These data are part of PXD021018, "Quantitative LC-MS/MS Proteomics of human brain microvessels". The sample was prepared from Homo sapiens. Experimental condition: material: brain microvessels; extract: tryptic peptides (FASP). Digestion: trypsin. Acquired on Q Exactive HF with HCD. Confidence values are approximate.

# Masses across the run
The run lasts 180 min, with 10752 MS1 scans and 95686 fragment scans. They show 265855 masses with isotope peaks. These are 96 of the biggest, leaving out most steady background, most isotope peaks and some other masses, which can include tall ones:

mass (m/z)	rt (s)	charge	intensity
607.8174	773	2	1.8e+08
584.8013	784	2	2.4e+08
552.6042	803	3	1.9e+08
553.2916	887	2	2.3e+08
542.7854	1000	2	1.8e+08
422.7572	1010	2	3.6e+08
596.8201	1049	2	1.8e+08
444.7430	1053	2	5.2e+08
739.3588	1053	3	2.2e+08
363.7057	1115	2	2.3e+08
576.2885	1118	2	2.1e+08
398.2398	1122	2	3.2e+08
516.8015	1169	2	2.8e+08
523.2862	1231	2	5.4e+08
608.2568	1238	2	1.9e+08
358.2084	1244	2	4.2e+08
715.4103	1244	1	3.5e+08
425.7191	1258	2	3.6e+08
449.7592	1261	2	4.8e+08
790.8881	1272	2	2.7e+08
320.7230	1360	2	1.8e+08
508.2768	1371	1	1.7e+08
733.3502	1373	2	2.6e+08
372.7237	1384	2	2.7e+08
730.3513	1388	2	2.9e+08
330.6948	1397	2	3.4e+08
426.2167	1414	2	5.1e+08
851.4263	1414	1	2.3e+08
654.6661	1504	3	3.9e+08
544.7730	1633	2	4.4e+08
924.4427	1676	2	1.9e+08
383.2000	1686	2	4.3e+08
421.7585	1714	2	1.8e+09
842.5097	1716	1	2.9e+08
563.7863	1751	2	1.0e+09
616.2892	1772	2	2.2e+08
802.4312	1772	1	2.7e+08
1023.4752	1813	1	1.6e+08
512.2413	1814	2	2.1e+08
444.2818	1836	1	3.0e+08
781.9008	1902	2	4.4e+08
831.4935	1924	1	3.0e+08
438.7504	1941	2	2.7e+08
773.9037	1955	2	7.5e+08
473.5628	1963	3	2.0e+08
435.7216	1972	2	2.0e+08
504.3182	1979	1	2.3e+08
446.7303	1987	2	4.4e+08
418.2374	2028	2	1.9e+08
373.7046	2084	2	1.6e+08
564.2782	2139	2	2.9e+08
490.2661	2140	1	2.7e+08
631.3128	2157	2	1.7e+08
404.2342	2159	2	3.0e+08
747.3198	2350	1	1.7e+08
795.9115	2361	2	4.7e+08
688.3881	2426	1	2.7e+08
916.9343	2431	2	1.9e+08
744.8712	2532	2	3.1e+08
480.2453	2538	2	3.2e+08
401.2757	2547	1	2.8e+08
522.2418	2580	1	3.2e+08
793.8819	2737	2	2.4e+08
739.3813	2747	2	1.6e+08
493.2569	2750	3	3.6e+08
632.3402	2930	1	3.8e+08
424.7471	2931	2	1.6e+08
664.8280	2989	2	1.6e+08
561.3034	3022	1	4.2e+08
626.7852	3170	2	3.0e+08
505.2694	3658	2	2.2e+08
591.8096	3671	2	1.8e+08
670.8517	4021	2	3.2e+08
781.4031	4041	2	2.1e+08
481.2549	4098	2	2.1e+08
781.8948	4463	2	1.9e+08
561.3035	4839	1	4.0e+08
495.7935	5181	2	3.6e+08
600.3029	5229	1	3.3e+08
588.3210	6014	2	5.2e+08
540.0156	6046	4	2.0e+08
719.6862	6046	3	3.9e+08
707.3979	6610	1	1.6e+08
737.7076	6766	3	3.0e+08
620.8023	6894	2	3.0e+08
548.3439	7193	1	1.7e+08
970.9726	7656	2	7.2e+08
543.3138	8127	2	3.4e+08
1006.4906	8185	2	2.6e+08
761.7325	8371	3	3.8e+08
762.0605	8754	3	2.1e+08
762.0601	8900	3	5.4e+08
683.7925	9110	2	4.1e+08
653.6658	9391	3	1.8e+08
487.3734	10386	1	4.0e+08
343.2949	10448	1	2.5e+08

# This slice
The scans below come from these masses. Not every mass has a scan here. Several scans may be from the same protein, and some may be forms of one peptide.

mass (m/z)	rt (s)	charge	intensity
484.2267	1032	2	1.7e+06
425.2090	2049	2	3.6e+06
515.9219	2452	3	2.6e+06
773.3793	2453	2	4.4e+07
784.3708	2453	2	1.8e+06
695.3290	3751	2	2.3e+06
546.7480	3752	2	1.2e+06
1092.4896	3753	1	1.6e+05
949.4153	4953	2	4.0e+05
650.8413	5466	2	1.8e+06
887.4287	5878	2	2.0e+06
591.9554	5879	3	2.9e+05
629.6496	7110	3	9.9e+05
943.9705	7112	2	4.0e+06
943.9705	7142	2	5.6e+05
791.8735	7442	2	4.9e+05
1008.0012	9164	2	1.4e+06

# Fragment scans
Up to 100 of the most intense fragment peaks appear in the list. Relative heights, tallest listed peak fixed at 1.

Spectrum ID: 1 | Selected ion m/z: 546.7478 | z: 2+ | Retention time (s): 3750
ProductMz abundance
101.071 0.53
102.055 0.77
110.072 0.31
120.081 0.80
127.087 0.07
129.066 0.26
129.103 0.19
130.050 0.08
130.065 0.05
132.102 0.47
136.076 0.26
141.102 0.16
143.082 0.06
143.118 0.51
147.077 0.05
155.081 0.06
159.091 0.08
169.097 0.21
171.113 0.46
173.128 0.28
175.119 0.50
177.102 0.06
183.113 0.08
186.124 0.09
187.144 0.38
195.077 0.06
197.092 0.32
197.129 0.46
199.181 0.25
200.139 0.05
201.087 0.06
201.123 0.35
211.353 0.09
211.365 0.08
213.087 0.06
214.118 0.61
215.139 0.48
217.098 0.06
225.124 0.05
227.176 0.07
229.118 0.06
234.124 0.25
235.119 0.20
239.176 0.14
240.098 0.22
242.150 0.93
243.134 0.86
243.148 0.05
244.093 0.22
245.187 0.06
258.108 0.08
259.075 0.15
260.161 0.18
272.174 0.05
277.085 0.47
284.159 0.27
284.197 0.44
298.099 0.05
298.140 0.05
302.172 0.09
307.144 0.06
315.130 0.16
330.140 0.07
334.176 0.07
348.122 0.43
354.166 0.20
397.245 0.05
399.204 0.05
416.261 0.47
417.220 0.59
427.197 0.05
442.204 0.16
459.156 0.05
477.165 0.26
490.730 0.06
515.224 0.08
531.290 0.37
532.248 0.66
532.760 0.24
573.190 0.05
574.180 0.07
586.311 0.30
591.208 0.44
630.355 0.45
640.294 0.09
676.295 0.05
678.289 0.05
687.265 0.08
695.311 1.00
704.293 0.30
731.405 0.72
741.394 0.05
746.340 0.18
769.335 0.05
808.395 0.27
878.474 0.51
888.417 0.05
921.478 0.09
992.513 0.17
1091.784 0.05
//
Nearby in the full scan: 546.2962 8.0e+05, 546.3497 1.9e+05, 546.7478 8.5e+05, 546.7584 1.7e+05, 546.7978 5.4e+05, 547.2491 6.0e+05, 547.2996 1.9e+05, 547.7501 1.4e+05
Likeliest peptide: M(ox)EAENLEQL [99%]
Labelled peaks: 132.102 y1 | 260.161 y2 | 277.085 b2 | 348.122 b3 | 477.165 b4 | 591.208 b5 | 704.293 b6 | 242.150 y2-H2O | 243.134 y2-NH3 | 213.087 b2-CH4SO | 259.075 b2-H2O | 459.156 b4-H2O | 574.180 b5-NH3 | 640.294 b6-CH4SO | 687.265 b6-NH3 | 769.335 b7-CH4SO | 676.295 a6 | 101.071 Q immonium | 102.055 E immonium

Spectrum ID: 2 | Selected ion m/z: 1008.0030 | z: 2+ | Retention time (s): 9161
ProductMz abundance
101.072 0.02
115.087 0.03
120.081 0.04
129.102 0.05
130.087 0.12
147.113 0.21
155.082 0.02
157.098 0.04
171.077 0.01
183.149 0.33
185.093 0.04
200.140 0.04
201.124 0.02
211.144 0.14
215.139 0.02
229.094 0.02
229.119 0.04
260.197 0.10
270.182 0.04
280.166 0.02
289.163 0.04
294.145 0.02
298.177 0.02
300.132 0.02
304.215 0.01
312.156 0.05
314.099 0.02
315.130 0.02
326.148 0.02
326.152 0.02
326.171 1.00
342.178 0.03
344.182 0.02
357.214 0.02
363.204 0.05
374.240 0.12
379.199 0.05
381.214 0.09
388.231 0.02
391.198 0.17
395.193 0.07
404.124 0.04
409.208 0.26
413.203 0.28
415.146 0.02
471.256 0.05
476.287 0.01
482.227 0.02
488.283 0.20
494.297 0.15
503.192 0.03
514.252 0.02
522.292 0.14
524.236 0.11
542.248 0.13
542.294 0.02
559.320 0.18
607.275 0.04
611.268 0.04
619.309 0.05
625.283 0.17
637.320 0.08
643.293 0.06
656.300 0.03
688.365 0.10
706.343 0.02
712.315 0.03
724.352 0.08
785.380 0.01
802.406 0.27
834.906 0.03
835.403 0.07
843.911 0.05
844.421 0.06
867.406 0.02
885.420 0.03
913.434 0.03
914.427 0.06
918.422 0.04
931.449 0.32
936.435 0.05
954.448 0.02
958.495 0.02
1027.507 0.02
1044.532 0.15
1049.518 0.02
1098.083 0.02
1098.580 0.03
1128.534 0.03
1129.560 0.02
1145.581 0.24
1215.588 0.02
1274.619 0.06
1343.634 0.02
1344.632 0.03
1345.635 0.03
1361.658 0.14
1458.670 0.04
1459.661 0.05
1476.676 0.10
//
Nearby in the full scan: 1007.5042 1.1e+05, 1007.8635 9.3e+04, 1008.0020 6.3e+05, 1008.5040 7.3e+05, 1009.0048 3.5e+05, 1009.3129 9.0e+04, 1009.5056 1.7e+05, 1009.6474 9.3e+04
Likeliest peptide: QLSPLDSETLENEANNIK [99%]
Labelled peaks: 147.113 y1 | 260.197 y2 | 374.240 y3 | 488.283 y4 | 559.320 y5 | 688.365 y6 | 802.406 y7 | 931.449 y8 | 1044.532 y9 | 1145.581 y10 | 1274.619 y11 | 1361.658 y12 | 1476.676 y13 | 843.911 y15²⁺ | 129.102 y1-H2O | 130.087 y1-NH3 | 357.214 y3-NH3 | 471.256 y4-NH3 | 542.294 y5-NH3 | 785.380 y7-NH3 | 913.434 y8-H2O | 914.427 y8-NH3 | 1027.507 y9-NH3 | 514.252 y9-NH3²⁺ | 1343.634 y12-H2O | 1344.632 y12-NH3 | 1458.670 y13-H2O | 1459.661 y13-NH3 | 834.906 y15-H2O²⁺ | 835.403 y15-NH3²⁺ | 312.156 b3-NH3 | 409.208 b4-NH3 | 522.292 b5-NH3 | 637.320 b6-NH3 | 724.352 b7-NH3 | 954.448 b9-NH3 | 101.072 a1 | 157.098 int. SP-CO | 183.149 int. PL-CO | 185.093 int. SP | 201.124 int. LS | 211.144 int. PL | 215.139 int. TL | 229.094 int. NN | 229.119 int. LD | 280.166 int. LSP-H2O | 298.177 int. LSP | 300.132 int. ANN | 315.130 int. NEA | 326.171 int. PLD | 342.178 int. NNI | 344.182 int. ETL | 413.203 int. SPLD | 542.248 int. PLDSE | 643.293 int. PLDSET | 844.421 y15²⁺ 13C | 1345.635 y12-NH3 13C

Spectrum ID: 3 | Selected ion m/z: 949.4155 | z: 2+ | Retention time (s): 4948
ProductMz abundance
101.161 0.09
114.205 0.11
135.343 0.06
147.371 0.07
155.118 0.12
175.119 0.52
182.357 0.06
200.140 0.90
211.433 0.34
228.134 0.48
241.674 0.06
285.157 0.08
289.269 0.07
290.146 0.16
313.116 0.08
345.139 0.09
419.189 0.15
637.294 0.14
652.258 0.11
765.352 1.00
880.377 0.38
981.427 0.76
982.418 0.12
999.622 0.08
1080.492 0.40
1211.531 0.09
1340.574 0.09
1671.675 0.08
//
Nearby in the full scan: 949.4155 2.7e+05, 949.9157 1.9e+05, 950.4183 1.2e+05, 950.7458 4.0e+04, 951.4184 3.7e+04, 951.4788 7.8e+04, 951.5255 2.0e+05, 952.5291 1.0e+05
Likeliest peptide: NLGTGDEMVTDQAFEDR [99%]
Labelled peaks: 175.119 y1 | 290.146 y2 | 419.189 y3 | 637.294 y5 | 765.352 y6 | 880.377 y7 | 981.427 y8 | 1080.492 y9 | 1211.531 y10 | 1340.574 y11 | 228.134 b2 | 285.157 b3 | 200.140 a2 | 345.139 int. TDQ

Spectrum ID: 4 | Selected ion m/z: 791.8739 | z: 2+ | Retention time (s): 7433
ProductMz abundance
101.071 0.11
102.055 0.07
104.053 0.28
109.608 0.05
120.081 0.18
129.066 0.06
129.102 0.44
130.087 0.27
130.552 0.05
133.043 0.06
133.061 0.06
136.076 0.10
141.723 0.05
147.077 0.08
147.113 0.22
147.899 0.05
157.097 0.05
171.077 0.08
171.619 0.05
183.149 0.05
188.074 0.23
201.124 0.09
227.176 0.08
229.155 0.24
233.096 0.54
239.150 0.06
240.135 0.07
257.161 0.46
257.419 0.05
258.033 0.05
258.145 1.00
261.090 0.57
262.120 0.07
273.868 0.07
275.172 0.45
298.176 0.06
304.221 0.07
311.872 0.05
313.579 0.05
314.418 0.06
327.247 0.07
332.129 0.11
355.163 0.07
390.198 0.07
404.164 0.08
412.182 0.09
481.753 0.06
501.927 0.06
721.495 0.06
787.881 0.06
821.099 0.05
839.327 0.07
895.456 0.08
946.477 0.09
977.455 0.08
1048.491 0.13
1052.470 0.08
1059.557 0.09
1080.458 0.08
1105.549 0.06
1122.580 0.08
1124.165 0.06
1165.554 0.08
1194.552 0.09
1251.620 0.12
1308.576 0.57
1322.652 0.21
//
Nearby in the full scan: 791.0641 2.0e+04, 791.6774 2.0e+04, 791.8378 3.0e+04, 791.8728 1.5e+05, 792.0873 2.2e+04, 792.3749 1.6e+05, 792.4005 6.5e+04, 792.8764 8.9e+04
Likeliest peptide: MEAENLEQLIDQK + a sodium ion in place of a proton (+21.982 Da) (site open) [90%]
Labelled peaks: 147.113 y1 | 275.172 y2 | 390.198 y3 | 895.456 y7 | 1122.580 y9 | 1251.620 y10 | 1322.652 y11 | 261.090 b2 | 332.129 b3 | 839.327 b7 | 1080.458 b9 | 1308.576 b11 | 129.102 y1-H2O | 130.087 y1-NH3 | 257.161 y2-H2O | 258.145 y2-NH3 | 1105.549 y9-NH3 | 233.096 a2 | 1052.470 a9 | 227.176 int. LI | 101.071 Q immonium | 102.055 E immonium | 104.053 M immonium

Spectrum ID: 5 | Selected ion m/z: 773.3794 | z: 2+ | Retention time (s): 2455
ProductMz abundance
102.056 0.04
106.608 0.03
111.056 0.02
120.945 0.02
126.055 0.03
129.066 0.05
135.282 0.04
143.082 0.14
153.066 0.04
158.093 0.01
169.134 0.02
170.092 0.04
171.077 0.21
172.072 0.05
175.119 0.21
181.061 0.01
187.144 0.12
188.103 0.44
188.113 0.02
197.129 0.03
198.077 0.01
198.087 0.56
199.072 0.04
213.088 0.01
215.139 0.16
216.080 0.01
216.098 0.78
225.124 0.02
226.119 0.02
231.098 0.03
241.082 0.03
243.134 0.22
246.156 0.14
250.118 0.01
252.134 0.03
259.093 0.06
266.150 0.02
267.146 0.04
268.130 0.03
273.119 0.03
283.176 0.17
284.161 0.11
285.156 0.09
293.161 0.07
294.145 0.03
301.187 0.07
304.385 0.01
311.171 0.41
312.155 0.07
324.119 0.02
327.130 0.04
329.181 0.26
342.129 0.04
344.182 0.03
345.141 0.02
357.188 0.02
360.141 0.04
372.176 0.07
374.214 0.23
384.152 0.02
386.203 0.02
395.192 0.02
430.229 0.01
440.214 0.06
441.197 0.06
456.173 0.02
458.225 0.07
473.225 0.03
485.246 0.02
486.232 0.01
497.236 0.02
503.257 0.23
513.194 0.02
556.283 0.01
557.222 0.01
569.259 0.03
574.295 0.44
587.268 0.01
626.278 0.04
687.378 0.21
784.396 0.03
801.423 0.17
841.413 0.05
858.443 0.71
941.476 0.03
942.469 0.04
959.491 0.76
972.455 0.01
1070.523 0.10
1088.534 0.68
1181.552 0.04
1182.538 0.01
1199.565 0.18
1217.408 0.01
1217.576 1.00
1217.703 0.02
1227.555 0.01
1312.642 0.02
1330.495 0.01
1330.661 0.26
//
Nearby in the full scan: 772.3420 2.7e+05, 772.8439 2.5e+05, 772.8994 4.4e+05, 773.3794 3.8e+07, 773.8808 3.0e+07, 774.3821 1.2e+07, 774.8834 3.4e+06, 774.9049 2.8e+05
Likeliest peptide: NTIEETGNLAEQAR [99%]
Labelled peaks: 175.119 y1 | 246.156 y2 | 374.214 y3 | 503.257 y4 | 574.295 y5 | 687.378 y6 | 801.423 y7 | 858.443 y8 | 959.491 y9 | 1088.534 y10 | 1217.576 y11 | 1330.661 y12 | 216.098 b2 | 329.181 b3 | 458.225 b4 | 587.268 b5 | 972.455 b9 | 158.093 y1-NH3 | 357.188 y3-NH3 | 485.246 y4-H2O | 486.232 y4-NH3 | 556.283 y5-H2O | 784.396 y7-NH3 | 841.413 y8-NH3 | 941.476 y9-H2O | 942.469 y9-NH3 | 1070.523 y10-H2O | 1199.565 y11-H2O | 1312.642 y12-H2O | 198.087 b2-H2O | 199.072 b2-NH3 | 311.171 b3-H2O | 312.155 b3-NH3 | 440.214 b4-H2O | 441.197 b4-NH3 | 569.259 b5-H2O | 188.103 a2 | 301.187 a3 | 430.229 a4 | 172.072 int. GN | 187.144 int. TI-CO | 197.129 int. TI-H2O | 213.088 int. ET-H2O | 215.139 int. TI | 225.124 int. IE-H2O | 231.098 int. ET | 241.082 int. EE-H2O | 243.134 int. IE | 259.093 int. EE | 273.119 int. TGN | 285.156 int. GNL | 342.129 int. EET-H2O | 344.182 int. TIE | 360.141 int. EET | 372.176 int. IEE | 386.203 int. TGNL | 473.225 int. TIEE | 102.056 E immonium

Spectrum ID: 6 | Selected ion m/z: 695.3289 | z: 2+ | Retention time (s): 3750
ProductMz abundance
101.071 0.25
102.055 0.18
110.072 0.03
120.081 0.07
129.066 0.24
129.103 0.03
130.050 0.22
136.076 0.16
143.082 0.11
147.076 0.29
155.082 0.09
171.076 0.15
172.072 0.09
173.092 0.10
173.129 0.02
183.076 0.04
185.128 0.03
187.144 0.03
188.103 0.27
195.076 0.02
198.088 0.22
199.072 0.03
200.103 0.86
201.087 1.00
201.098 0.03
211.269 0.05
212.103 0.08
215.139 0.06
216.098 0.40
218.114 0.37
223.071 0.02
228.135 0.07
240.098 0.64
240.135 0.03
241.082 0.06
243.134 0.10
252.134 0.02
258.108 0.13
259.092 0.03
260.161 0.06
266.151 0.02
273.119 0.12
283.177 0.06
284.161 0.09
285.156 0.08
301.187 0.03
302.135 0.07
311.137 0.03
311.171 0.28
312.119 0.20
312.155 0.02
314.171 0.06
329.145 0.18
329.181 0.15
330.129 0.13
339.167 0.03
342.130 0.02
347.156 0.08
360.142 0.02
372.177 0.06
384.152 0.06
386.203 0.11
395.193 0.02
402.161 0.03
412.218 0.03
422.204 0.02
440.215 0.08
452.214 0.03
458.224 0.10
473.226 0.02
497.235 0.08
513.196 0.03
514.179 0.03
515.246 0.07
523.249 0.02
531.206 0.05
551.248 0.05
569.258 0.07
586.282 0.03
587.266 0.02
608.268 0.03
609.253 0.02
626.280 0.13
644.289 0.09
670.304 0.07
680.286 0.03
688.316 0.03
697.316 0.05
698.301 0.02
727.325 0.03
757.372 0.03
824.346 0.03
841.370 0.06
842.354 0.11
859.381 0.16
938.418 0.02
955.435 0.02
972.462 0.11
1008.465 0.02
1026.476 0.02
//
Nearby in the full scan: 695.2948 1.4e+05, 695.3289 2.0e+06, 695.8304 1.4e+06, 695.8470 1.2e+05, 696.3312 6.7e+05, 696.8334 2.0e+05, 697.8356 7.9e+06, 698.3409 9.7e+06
Relative to scan 5, this peptide measures about 156.10 Da lighter. Shared peaks include that scan's b2, b3, b4, b5 and b9. Moved by the same mass: scan 5's y3 to 218.114 (y2 here), y4 to 347.156 (y3 here).
Likeliest peptide: NTIEETGNLAEQA [99%]
Labelled peaks: 218.114 y2 | 347.156 y3 | 216.098 b2 | 329.181 b3 | 458.224 b4 | 587.266 b5 | 688.316 b6 | 859.381 b8 | 972.462 b9 | 200.103 y2-H2O | 201.087 y2-NH3 | 329.145 y3-H2O | 330.129 y3-NH3 | 198.088 b2-H2O | 199.072 b2-NH3 | 311.171 b3-H2O | 312.155 b3-NH3 | 440.215 b4-H2O | 569.258 b5-H2O | 670.304 b6-H2O | 727.325 b7-H2O | 841.370 b8-H2O | 842.354 b8-NH3 | 955.435 b9-NH3 | 1026.476 b10-NH3 | 188.103 a2 | 301.187 a3 | 273.119 int. TGN | 285.156 int. GNL | 314.171 int. LAE | 342.130 int. EET-H2O | 360.142 int. EET | 372.177 int. IEE | 386.203 int. TGNL | 402.161 int. ETGN | 473.226 int. TIEE | 101.071 Q immonium | 102.055 E immonium

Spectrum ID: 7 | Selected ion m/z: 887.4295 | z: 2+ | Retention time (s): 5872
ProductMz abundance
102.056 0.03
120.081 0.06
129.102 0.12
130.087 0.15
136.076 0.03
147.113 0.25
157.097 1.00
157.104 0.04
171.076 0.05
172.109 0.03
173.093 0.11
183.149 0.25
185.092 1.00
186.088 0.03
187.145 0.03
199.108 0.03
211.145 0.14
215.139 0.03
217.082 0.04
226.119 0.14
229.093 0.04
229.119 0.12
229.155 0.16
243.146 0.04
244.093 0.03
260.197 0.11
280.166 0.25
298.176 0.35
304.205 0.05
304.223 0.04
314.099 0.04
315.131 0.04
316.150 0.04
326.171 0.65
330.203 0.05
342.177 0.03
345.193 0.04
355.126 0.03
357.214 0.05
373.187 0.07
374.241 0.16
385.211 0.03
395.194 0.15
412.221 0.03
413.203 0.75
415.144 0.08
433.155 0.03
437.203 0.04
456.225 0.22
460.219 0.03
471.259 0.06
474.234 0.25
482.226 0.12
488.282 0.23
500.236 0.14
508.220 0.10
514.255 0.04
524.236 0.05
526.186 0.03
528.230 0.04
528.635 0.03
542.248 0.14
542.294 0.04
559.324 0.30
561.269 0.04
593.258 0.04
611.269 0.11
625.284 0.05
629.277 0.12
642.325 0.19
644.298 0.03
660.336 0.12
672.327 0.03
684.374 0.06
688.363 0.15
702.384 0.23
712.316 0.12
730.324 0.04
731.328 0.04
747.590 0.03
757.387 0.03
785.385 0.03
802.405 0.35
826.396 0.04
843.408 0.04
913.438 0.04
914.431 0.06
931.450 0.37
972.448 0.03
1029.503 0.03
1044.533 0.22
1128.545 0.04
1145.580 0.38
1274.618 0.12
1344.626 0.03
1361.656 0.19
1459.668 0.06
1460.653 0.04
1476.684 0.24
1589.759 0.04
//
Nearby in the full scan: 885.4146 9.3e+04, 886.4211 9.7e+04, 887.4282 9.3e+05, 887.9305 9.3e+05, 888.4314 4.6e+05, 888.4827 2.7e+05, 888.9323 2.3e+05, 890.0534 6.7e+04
Against scan 2, this peptide measures about 241.15 Da lighter. Shared peaks include scan 2's y6, y7, y8, y9, y10, y11, y12 and y13.
Likeliest peptide: SPLDSETLENEANNIK [99%]
Labelled peaks: 147.113 y1 | 260.197 y2 | 374.241 y3 | 488.282 y4 | 559.324 y5 | 688.363 y6 | 802.405 y7 | 931.450 y8 | 1044.533 y9 | 1145.580 y10 | 1274.618 y11 | 1361.656 y12 | 1476.684 y13 | 1589.759 y14 | 185.092 b2 | 298.176 b3 | 413.203 b4 | 500.236 b5 | 629.277 b6 | 730.324 b7 | 843.408 b8 | 972.448 b9 | 129.102 y1-H2O | 130.087 y1-NH3 | 357.214 y3-NH3 | 471.259 y4-NH3 | 542.294 y5-NH3 | 785.385 y7-NH3 | 913.438 y8-H2O | 514.255 y9-NH3²⁺ | 1128.545 y10-NH3 | 1344.626 y12-NH3 | 672.327 y12-H2O²⁺ | 1459.668 y13-NH3 | 280.166 b3-H2O | 395.194 b4-H2O | 482.226 b5-H2O | 611.269 b6-H2O | 712.316 b7-H2O | 157.097 a2 | 385.211 a4 | 183.149 int. PL-CO | 186.088 int. AN | 187.145 int. TL-CO | 211.145 int. PL | 215.139 int. TL | 217.082 int. SE | 229.093 int. NN | 229.119 int. LD | 244.093 int. EN | 315.131 int. NEA | 316.150 int. LDS | 326.171 int. PLD | 342.177 int. NNI | 433.155 int. DSET | 542.248 int. PLDSE | 102.056 E immonium

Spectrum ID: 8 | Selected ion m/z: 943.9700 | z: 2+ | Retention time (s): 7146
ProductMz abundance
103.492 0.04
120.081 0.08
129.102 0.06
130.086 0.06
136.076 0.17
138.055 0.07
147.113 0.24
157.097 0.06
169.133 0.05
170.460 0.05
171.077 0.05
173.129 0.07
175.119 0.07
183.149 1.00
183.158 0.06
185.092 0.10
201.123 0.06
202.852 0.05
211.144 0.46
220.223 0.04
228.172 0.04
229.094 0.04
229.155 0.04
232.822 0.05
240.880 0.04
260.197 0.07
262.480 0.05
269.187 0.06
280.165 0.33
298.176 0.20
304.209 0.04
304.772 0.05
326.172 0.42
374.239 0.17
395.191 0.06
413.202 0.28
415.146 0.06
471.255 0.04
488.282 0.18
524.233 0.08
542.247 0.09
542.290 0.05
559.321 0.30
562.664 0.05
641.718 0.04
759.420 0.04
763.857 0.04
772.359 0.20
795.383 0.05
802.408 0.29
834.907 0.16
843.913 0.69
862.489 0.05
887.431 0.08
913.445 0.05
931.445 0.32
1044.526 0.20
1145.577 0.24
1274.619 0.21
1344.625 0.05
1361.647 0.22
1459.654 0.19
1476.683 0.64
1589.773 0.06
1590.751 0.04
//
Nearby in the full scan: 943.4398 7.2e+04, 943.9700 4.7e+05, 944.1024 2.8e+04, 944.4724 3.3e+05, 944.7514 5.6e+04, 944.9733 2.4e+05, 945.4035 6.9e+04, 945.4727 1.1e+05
Compared with scan 7, this peptide measures about 113.08 Da heavier. Recurring here: scan 7's y7, y8, y9, y10, y11, y12, y13 and y14. Moved by the same mass: that scan's b2 to 298.176 (b3 here).
Likeliest peptide: LSPLDSETLENEANNIK [99%]
Labelled peaks: 147.113 y1 | 260.197 y2 | 374.239 y3 | 488.282 y4 | 559.321 y5 | 802.408 y7 | 931.445 y8 | 1044.526 y9 | 1145.577 y10 | 1274.619 y11 | 1361.647 y12 | 1476.683 y13 | 1589.773 y14 | 795.383 y14²⁺ | 843.913 y15²⁺ | 887.431 y16²⁺ | 201.123 b2 | 298.176 b3 | 129.102 y1-H2O | 130.086 y1-NH3 | 471.255 y4-NH3 | 542.290 y5-NH3 | 913.445 y8-H2O | 1344.625 y12-NH3 | 1459.654 y13-NH3 | 834.907 y15-H2O²⁺ | 280.165 b3-H2O | 173.129 a2 | 157.097 int. SP-CO | 183.149 int. PL-CO | 185.092 int. SP | 211.144 int. PL | 229.094 int. NN | 326.172 int. PLD | 413.202 int. SPLD | 542.247 int. PLDSE

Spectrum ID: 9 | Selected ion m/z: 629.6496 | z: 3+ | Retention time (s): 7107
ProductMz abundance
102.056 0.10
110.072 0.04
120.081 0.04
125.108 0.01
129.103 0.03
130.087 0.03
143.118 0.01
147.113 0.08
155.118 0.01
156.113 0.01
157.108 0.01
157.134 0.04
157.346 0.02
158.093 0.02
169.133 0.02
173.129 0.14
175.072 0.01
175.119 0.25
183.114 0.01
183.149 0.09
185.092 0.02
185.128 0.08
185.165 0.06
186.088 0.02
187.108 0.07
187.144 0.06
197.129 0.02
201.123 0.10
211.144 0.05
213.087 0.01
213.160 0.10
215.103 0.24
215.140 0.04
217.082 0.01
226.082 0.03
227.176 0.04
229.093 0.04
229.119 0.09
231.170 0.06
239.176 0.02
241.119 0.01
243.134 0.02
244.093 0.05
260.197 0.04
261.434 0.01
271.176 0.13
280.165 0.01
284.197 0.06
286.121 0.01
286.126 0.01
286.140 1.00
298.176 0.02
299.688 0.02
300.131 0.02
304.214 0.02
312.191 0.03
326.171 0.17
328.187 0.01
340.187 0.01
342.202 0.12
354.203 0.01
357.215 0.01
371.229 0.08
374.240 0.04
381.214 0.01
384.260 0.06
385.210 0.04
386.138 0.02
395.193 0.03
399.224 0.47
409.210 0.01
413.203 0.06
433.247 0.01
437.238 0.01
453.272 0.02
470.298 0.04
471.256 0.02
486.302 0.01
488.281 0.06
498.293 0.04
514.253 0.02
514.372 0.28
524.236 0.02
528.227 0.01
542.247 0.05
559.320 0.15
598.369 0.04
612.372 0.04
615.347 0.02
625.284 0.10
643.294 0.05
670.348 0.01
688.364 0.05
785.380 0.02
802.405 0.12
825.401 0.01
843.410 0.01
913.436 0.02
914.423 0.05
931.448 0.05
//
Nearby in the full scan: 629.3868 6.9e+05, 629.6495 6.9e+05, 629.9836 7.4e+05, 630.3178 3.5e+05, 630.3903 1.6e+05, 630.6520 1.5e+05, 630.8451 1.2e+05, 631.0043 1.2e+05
Same neutral mass as scan 8, at another charge. Shared peaks include that scan's b3, y1, y2, y3, y4, y5, y7 and y8.
Likeliest peptide: LSPLDSETLENEANNIK [98%]
Labelled peaks: 147.113 y1 | 260.197 y2 | 374.240 y3 | 488.281 y4 | 559.320 y5 | 280.165 y5²⁺ | 688.364 y6 | 802.405 y7 | 931.448 y8 | 201.123 b2 | 298.176 b3 | 843.410 b8 | 129.103 y1-H2O | 130.087 y1-NH3 | 357.215 y3-NH3 | 471.256 y4-NH3 | 670.348 y6-H2O | 785.380 y7-NH3 | 913.436 y8-H2O | 914.423 y8-NH3 | 514.253 y9-NH3²⁺ | 183.114 b2-H2O | 825.401 b8-H2O | 173.129 a2 | 102.056 E immonium

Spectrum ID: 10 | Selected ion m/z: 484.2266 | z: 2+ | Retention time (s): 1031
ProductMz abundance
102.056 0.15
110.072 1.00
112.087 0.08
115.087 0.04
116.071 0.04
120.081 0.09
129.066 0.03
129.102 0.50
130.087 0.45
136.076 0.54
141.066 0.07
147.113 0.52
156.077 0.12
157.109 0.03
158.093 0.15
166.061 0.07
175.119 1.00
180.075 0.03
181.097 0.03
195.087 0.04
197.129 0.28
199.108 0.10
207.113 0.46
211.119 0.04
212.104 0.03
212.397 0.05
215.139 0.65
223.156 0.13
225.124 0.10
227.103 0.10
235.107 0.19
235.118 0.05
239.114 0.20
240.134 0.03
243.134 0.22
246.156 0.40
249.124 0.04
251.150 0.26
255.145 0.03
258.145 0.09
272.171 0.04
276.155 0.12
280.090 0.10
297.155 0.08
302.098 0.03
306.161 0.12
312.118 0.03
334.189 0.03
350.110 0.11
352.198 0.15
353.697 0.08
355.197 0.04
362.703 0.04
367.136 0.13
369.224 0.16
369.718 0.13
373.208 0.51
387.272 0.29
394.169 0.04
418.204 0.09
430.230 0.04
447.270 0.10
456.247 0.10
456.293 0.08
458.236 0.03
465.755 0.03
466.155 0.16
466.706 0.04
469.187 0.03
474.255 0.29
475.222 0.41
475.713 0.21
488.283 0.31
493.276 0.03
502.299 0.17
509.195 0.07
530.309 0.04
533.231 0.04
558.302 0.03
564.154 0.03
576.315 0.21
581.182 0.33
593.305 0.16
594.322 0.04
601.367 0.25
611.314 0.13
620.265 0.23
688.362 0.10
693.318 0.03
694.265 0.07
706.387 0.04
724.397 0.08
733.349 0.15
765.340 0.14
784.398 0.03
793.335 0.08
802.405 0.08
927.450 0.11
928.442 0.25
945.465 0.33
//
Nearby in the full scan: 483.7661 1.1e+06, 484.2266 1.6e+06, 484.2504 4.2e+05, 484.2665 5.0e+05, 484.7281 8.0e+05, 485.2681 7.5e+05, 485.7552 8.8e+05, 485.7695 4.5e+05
Likeliest peptide: QEADDIVR with a sodium ion in place of a proton (+21.982 Da) (unlocalised) [90%]
Labelled peaks: 175.119 y1 | 387.272 y3 | 502.299 y4 | 688.362 y6 | 280.090 b2 | 466.155 b4 | 581.182 b5 | 694.265 b6 | 793.335 b7 | 157.109 y1-H2O | 158.093 y1-NH3 | 564.154 b5-NH3 | 765.340 a7 | 475.222 precursor-H2O²⁺ | 475.713 precursor-NH3²⁺ | 112.087 R-NH3 immonium

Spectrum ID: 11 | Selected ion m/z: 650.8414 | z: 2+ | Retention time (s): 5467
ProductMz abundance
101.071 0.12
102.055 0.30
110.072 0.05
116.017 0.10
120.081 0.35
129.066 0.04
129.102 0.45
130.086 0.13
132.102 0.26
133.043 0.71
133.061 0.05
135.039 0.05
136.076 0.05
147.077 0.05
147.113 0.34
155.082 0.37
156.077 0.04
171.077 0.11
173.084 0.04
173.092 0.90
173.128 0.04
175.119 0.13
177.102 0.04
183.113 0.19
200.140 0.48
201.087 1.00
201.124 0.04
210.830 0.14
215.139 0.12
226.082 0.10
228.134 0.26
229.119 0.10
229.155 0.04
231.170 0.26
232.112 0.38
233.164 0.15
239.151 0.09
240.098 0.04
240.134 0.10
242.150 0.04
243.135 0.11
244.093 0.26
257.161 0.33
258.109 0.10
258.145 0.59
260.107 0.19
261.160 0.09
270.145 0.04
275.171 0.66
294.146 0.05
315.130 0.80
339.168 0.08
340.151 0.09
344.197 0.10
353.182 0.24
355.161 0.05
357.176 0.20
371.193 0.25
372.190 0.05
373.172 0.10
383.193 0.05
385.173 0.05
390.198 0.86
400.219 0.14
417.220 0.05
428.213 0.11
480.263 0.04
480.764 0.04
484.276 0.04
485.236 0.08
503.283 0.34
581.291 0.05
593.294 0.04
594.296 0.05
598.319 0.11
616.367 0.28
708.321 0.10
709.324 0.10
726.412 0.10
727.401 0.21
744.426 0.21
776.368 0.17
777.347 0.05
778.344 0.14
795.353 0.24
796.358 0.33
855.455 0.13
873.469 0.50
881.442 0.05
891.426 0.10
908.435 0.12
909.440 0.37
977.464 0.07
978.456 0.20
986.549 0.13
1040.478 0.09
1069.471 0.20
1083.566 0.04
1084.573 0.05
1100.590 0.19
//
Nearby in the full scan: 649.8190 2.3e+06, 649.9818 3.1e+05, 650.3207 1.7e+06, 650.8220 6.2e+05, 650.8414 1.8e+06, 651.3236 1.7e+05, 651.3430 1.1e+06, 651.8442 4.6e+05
Compared with scan 4, the neutral mass is about 282.07 Da lighter. Shared peaks include scan 4's y1, y2 and y3.
Likeliest peptide: AENLEQLIDQK [99%]
Labelled peaks: 147.113 y1 | 275.171 y2 | 390.198 y3 | 503.283 y4 | 616.367 y5 | 744.426 y6 | 873.469 y7 | 986.549 y8 | 1100.590 y9 | 201.087 b2 | 315.130 b3 | 428.213 b4 | 129.102 y1-H2O | 130.086 y1-NH3 | 257.161 y2-H2O | 258.145 y2-NH3 | 372.190 y3-H2O | 373.172 y3-NH3 | 726.412 y6-H2O | 727.401 y6-NH3 | 855.455 y7-H2O | 1083.566 y9-NH3 | 173.092 a2 | 400.219 a4 | 200.140 int. NL-CO | 201.124 int. ID-CO | 215.139 int. LE-CO | 226.082 int. EN-H2O | 228.134 int. NL | 229.119 int. ID | 240.098 int. EQ-H2O | 242.150 int. QL | 243.135 int. LE | 244.093 int. EN | 258.109 int. EQ | 339.168 int. ENL-H2O | 353.182 int. LEQ-H2O | 357.176 int. ENL | 371.193 int. LEQ | 484.276 int. LEQL | 485.236 int. NLEQ | 101.071 Q immonium | 102.055 E immonium | 1084.573 y9-NH3 13C

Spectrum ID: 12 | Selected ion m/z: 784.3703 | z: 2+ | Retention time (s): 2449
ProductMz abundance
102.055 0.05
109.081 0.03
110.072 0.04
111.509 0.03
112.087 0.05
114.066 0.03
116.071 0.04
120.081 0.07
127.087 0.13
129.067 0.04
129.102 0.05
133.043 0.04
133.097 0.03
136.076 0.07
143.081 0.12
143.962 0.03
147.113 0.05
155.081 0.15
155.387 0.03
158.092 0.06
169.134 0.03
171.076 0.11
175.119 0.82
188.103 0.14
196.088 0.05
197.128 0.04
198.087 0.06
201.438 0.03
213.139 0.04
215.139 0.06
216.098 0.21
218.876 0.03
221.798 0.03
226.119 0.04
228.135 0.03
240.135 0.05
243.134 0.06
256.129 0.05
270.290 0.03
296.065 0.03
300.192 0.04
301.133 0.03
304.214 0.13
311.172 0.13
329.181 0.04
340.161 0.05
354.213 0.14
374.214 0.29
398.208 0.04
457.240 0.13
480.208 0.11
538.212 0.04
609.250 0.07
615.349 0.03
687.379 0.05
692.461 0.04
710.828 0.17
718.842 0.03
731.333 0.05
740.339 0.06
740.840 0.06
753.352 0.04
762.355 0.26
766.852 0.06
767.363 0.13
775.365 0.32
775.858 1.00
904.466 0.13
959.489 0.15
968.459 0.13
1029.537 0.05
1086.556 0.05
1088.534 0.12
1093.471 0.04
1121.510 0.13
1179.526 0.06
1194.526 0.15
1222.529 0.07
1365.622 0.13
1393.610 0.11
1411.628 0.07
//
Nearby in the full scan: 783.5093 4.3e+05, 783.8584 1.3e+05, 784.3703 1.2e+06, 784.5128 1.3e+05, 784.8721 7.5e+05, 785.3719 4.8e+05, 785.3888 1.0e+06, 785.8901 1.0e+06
Relative to scan 5, this peptide measures about 21.98 Da heavier. Shared peaks include scan 5's b2, b3, y1, y3, y6, y9 and y10. Moved by the same mass: scan 5's b4 to 480.208, b5 to 609.250.
Likeliest peptide: NTIEETGNLAEQAR with a sodium ion in place of a proton (+21.982 Da) (unlocalised) [90%]
Labelled peaks: 175.119 y1 | 374.214 y3 | 687.379 y6 | 959.489 y9 | 1088.534 y10 | 216.098 b2 | 329.181 b3 | 480.208 b4 | 609.250 b5 | 1194.526 b11 | 1393.610 b13 | 158.092 y1-NH3 | 1222.529 y11-NH3 | 718.842 y13-NH3²⁺ | 198.087 b2-H2O | 311.172 b3-H2O | 188.103 a2 | 1365.622 a13 | 775.365 precursor-H2O²⁺ | 775.858 precursor-NH3²⁺ | 197.128 int. TI-H2O | 215.139 int. TI | 228.135 int. NL | 102.055 E immonium | 112.087 R-NH3 immonium

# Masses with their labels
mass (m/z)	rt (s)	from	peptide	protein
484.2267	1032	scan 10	QEADDIVR and a sodium ion in place of a proton (+21.982 Da), position not fixed by the fragments	LAMC1
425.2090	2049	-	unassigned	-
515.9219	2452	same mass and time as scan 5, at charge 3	NTIEETGNLAEQAR	LAMC1
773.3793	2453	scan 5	NTIEETGNLAEQAR	LAMC1
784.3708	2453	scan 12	NTIEETGNLAEQAR with a sodium ion in place of a proton (+21.982 Da) (unlocalised)	LAMC1
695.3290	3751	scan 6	NTIEETGNLAEQA	LAMC1
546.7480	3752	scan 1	M(ox)EAENLEQL	LAMC1
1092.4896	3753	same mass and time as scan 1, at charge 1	M(ox)EAENLEQL	LAMC1
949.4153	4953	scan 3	NLGTGDEMVTDQAFEDR	LAMC1
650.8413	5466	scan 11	AENLEQLIDQK	LAMC1
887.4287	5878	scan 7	SPLDSETLENEANNIK	LAMC1
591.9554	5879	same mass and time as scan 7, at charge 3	SPLDSETLENEANNIK	LAMC1
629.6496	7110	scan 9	LSPLDSETLENEANNIK	LAMC1
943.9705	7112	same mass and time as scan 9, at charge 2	LSPLDSETLENEANNIK	LAMC1
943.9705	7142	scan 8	LSPLDSETLENEANNIK	LAMC1
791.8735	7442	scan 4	MEAENLEQLIDQK and a sodium ion in place of a proton (+21.982 Da), position not fixed by the fragments	LAMC1
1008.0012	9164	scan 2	QLSPLDSETLENEANNIK	LAMC1

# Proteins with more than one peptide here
- Scans 1, 2, 3, 4, 5, 6, 7, 8, 9, 10, 11 and 12: 10 peptides of Laminin subunit gamma-1 (LAMC1, P11047). These scans cover residues 1058-1074, 1122-1135, 1192-1199 and 1273-1303 of its 1609 residues.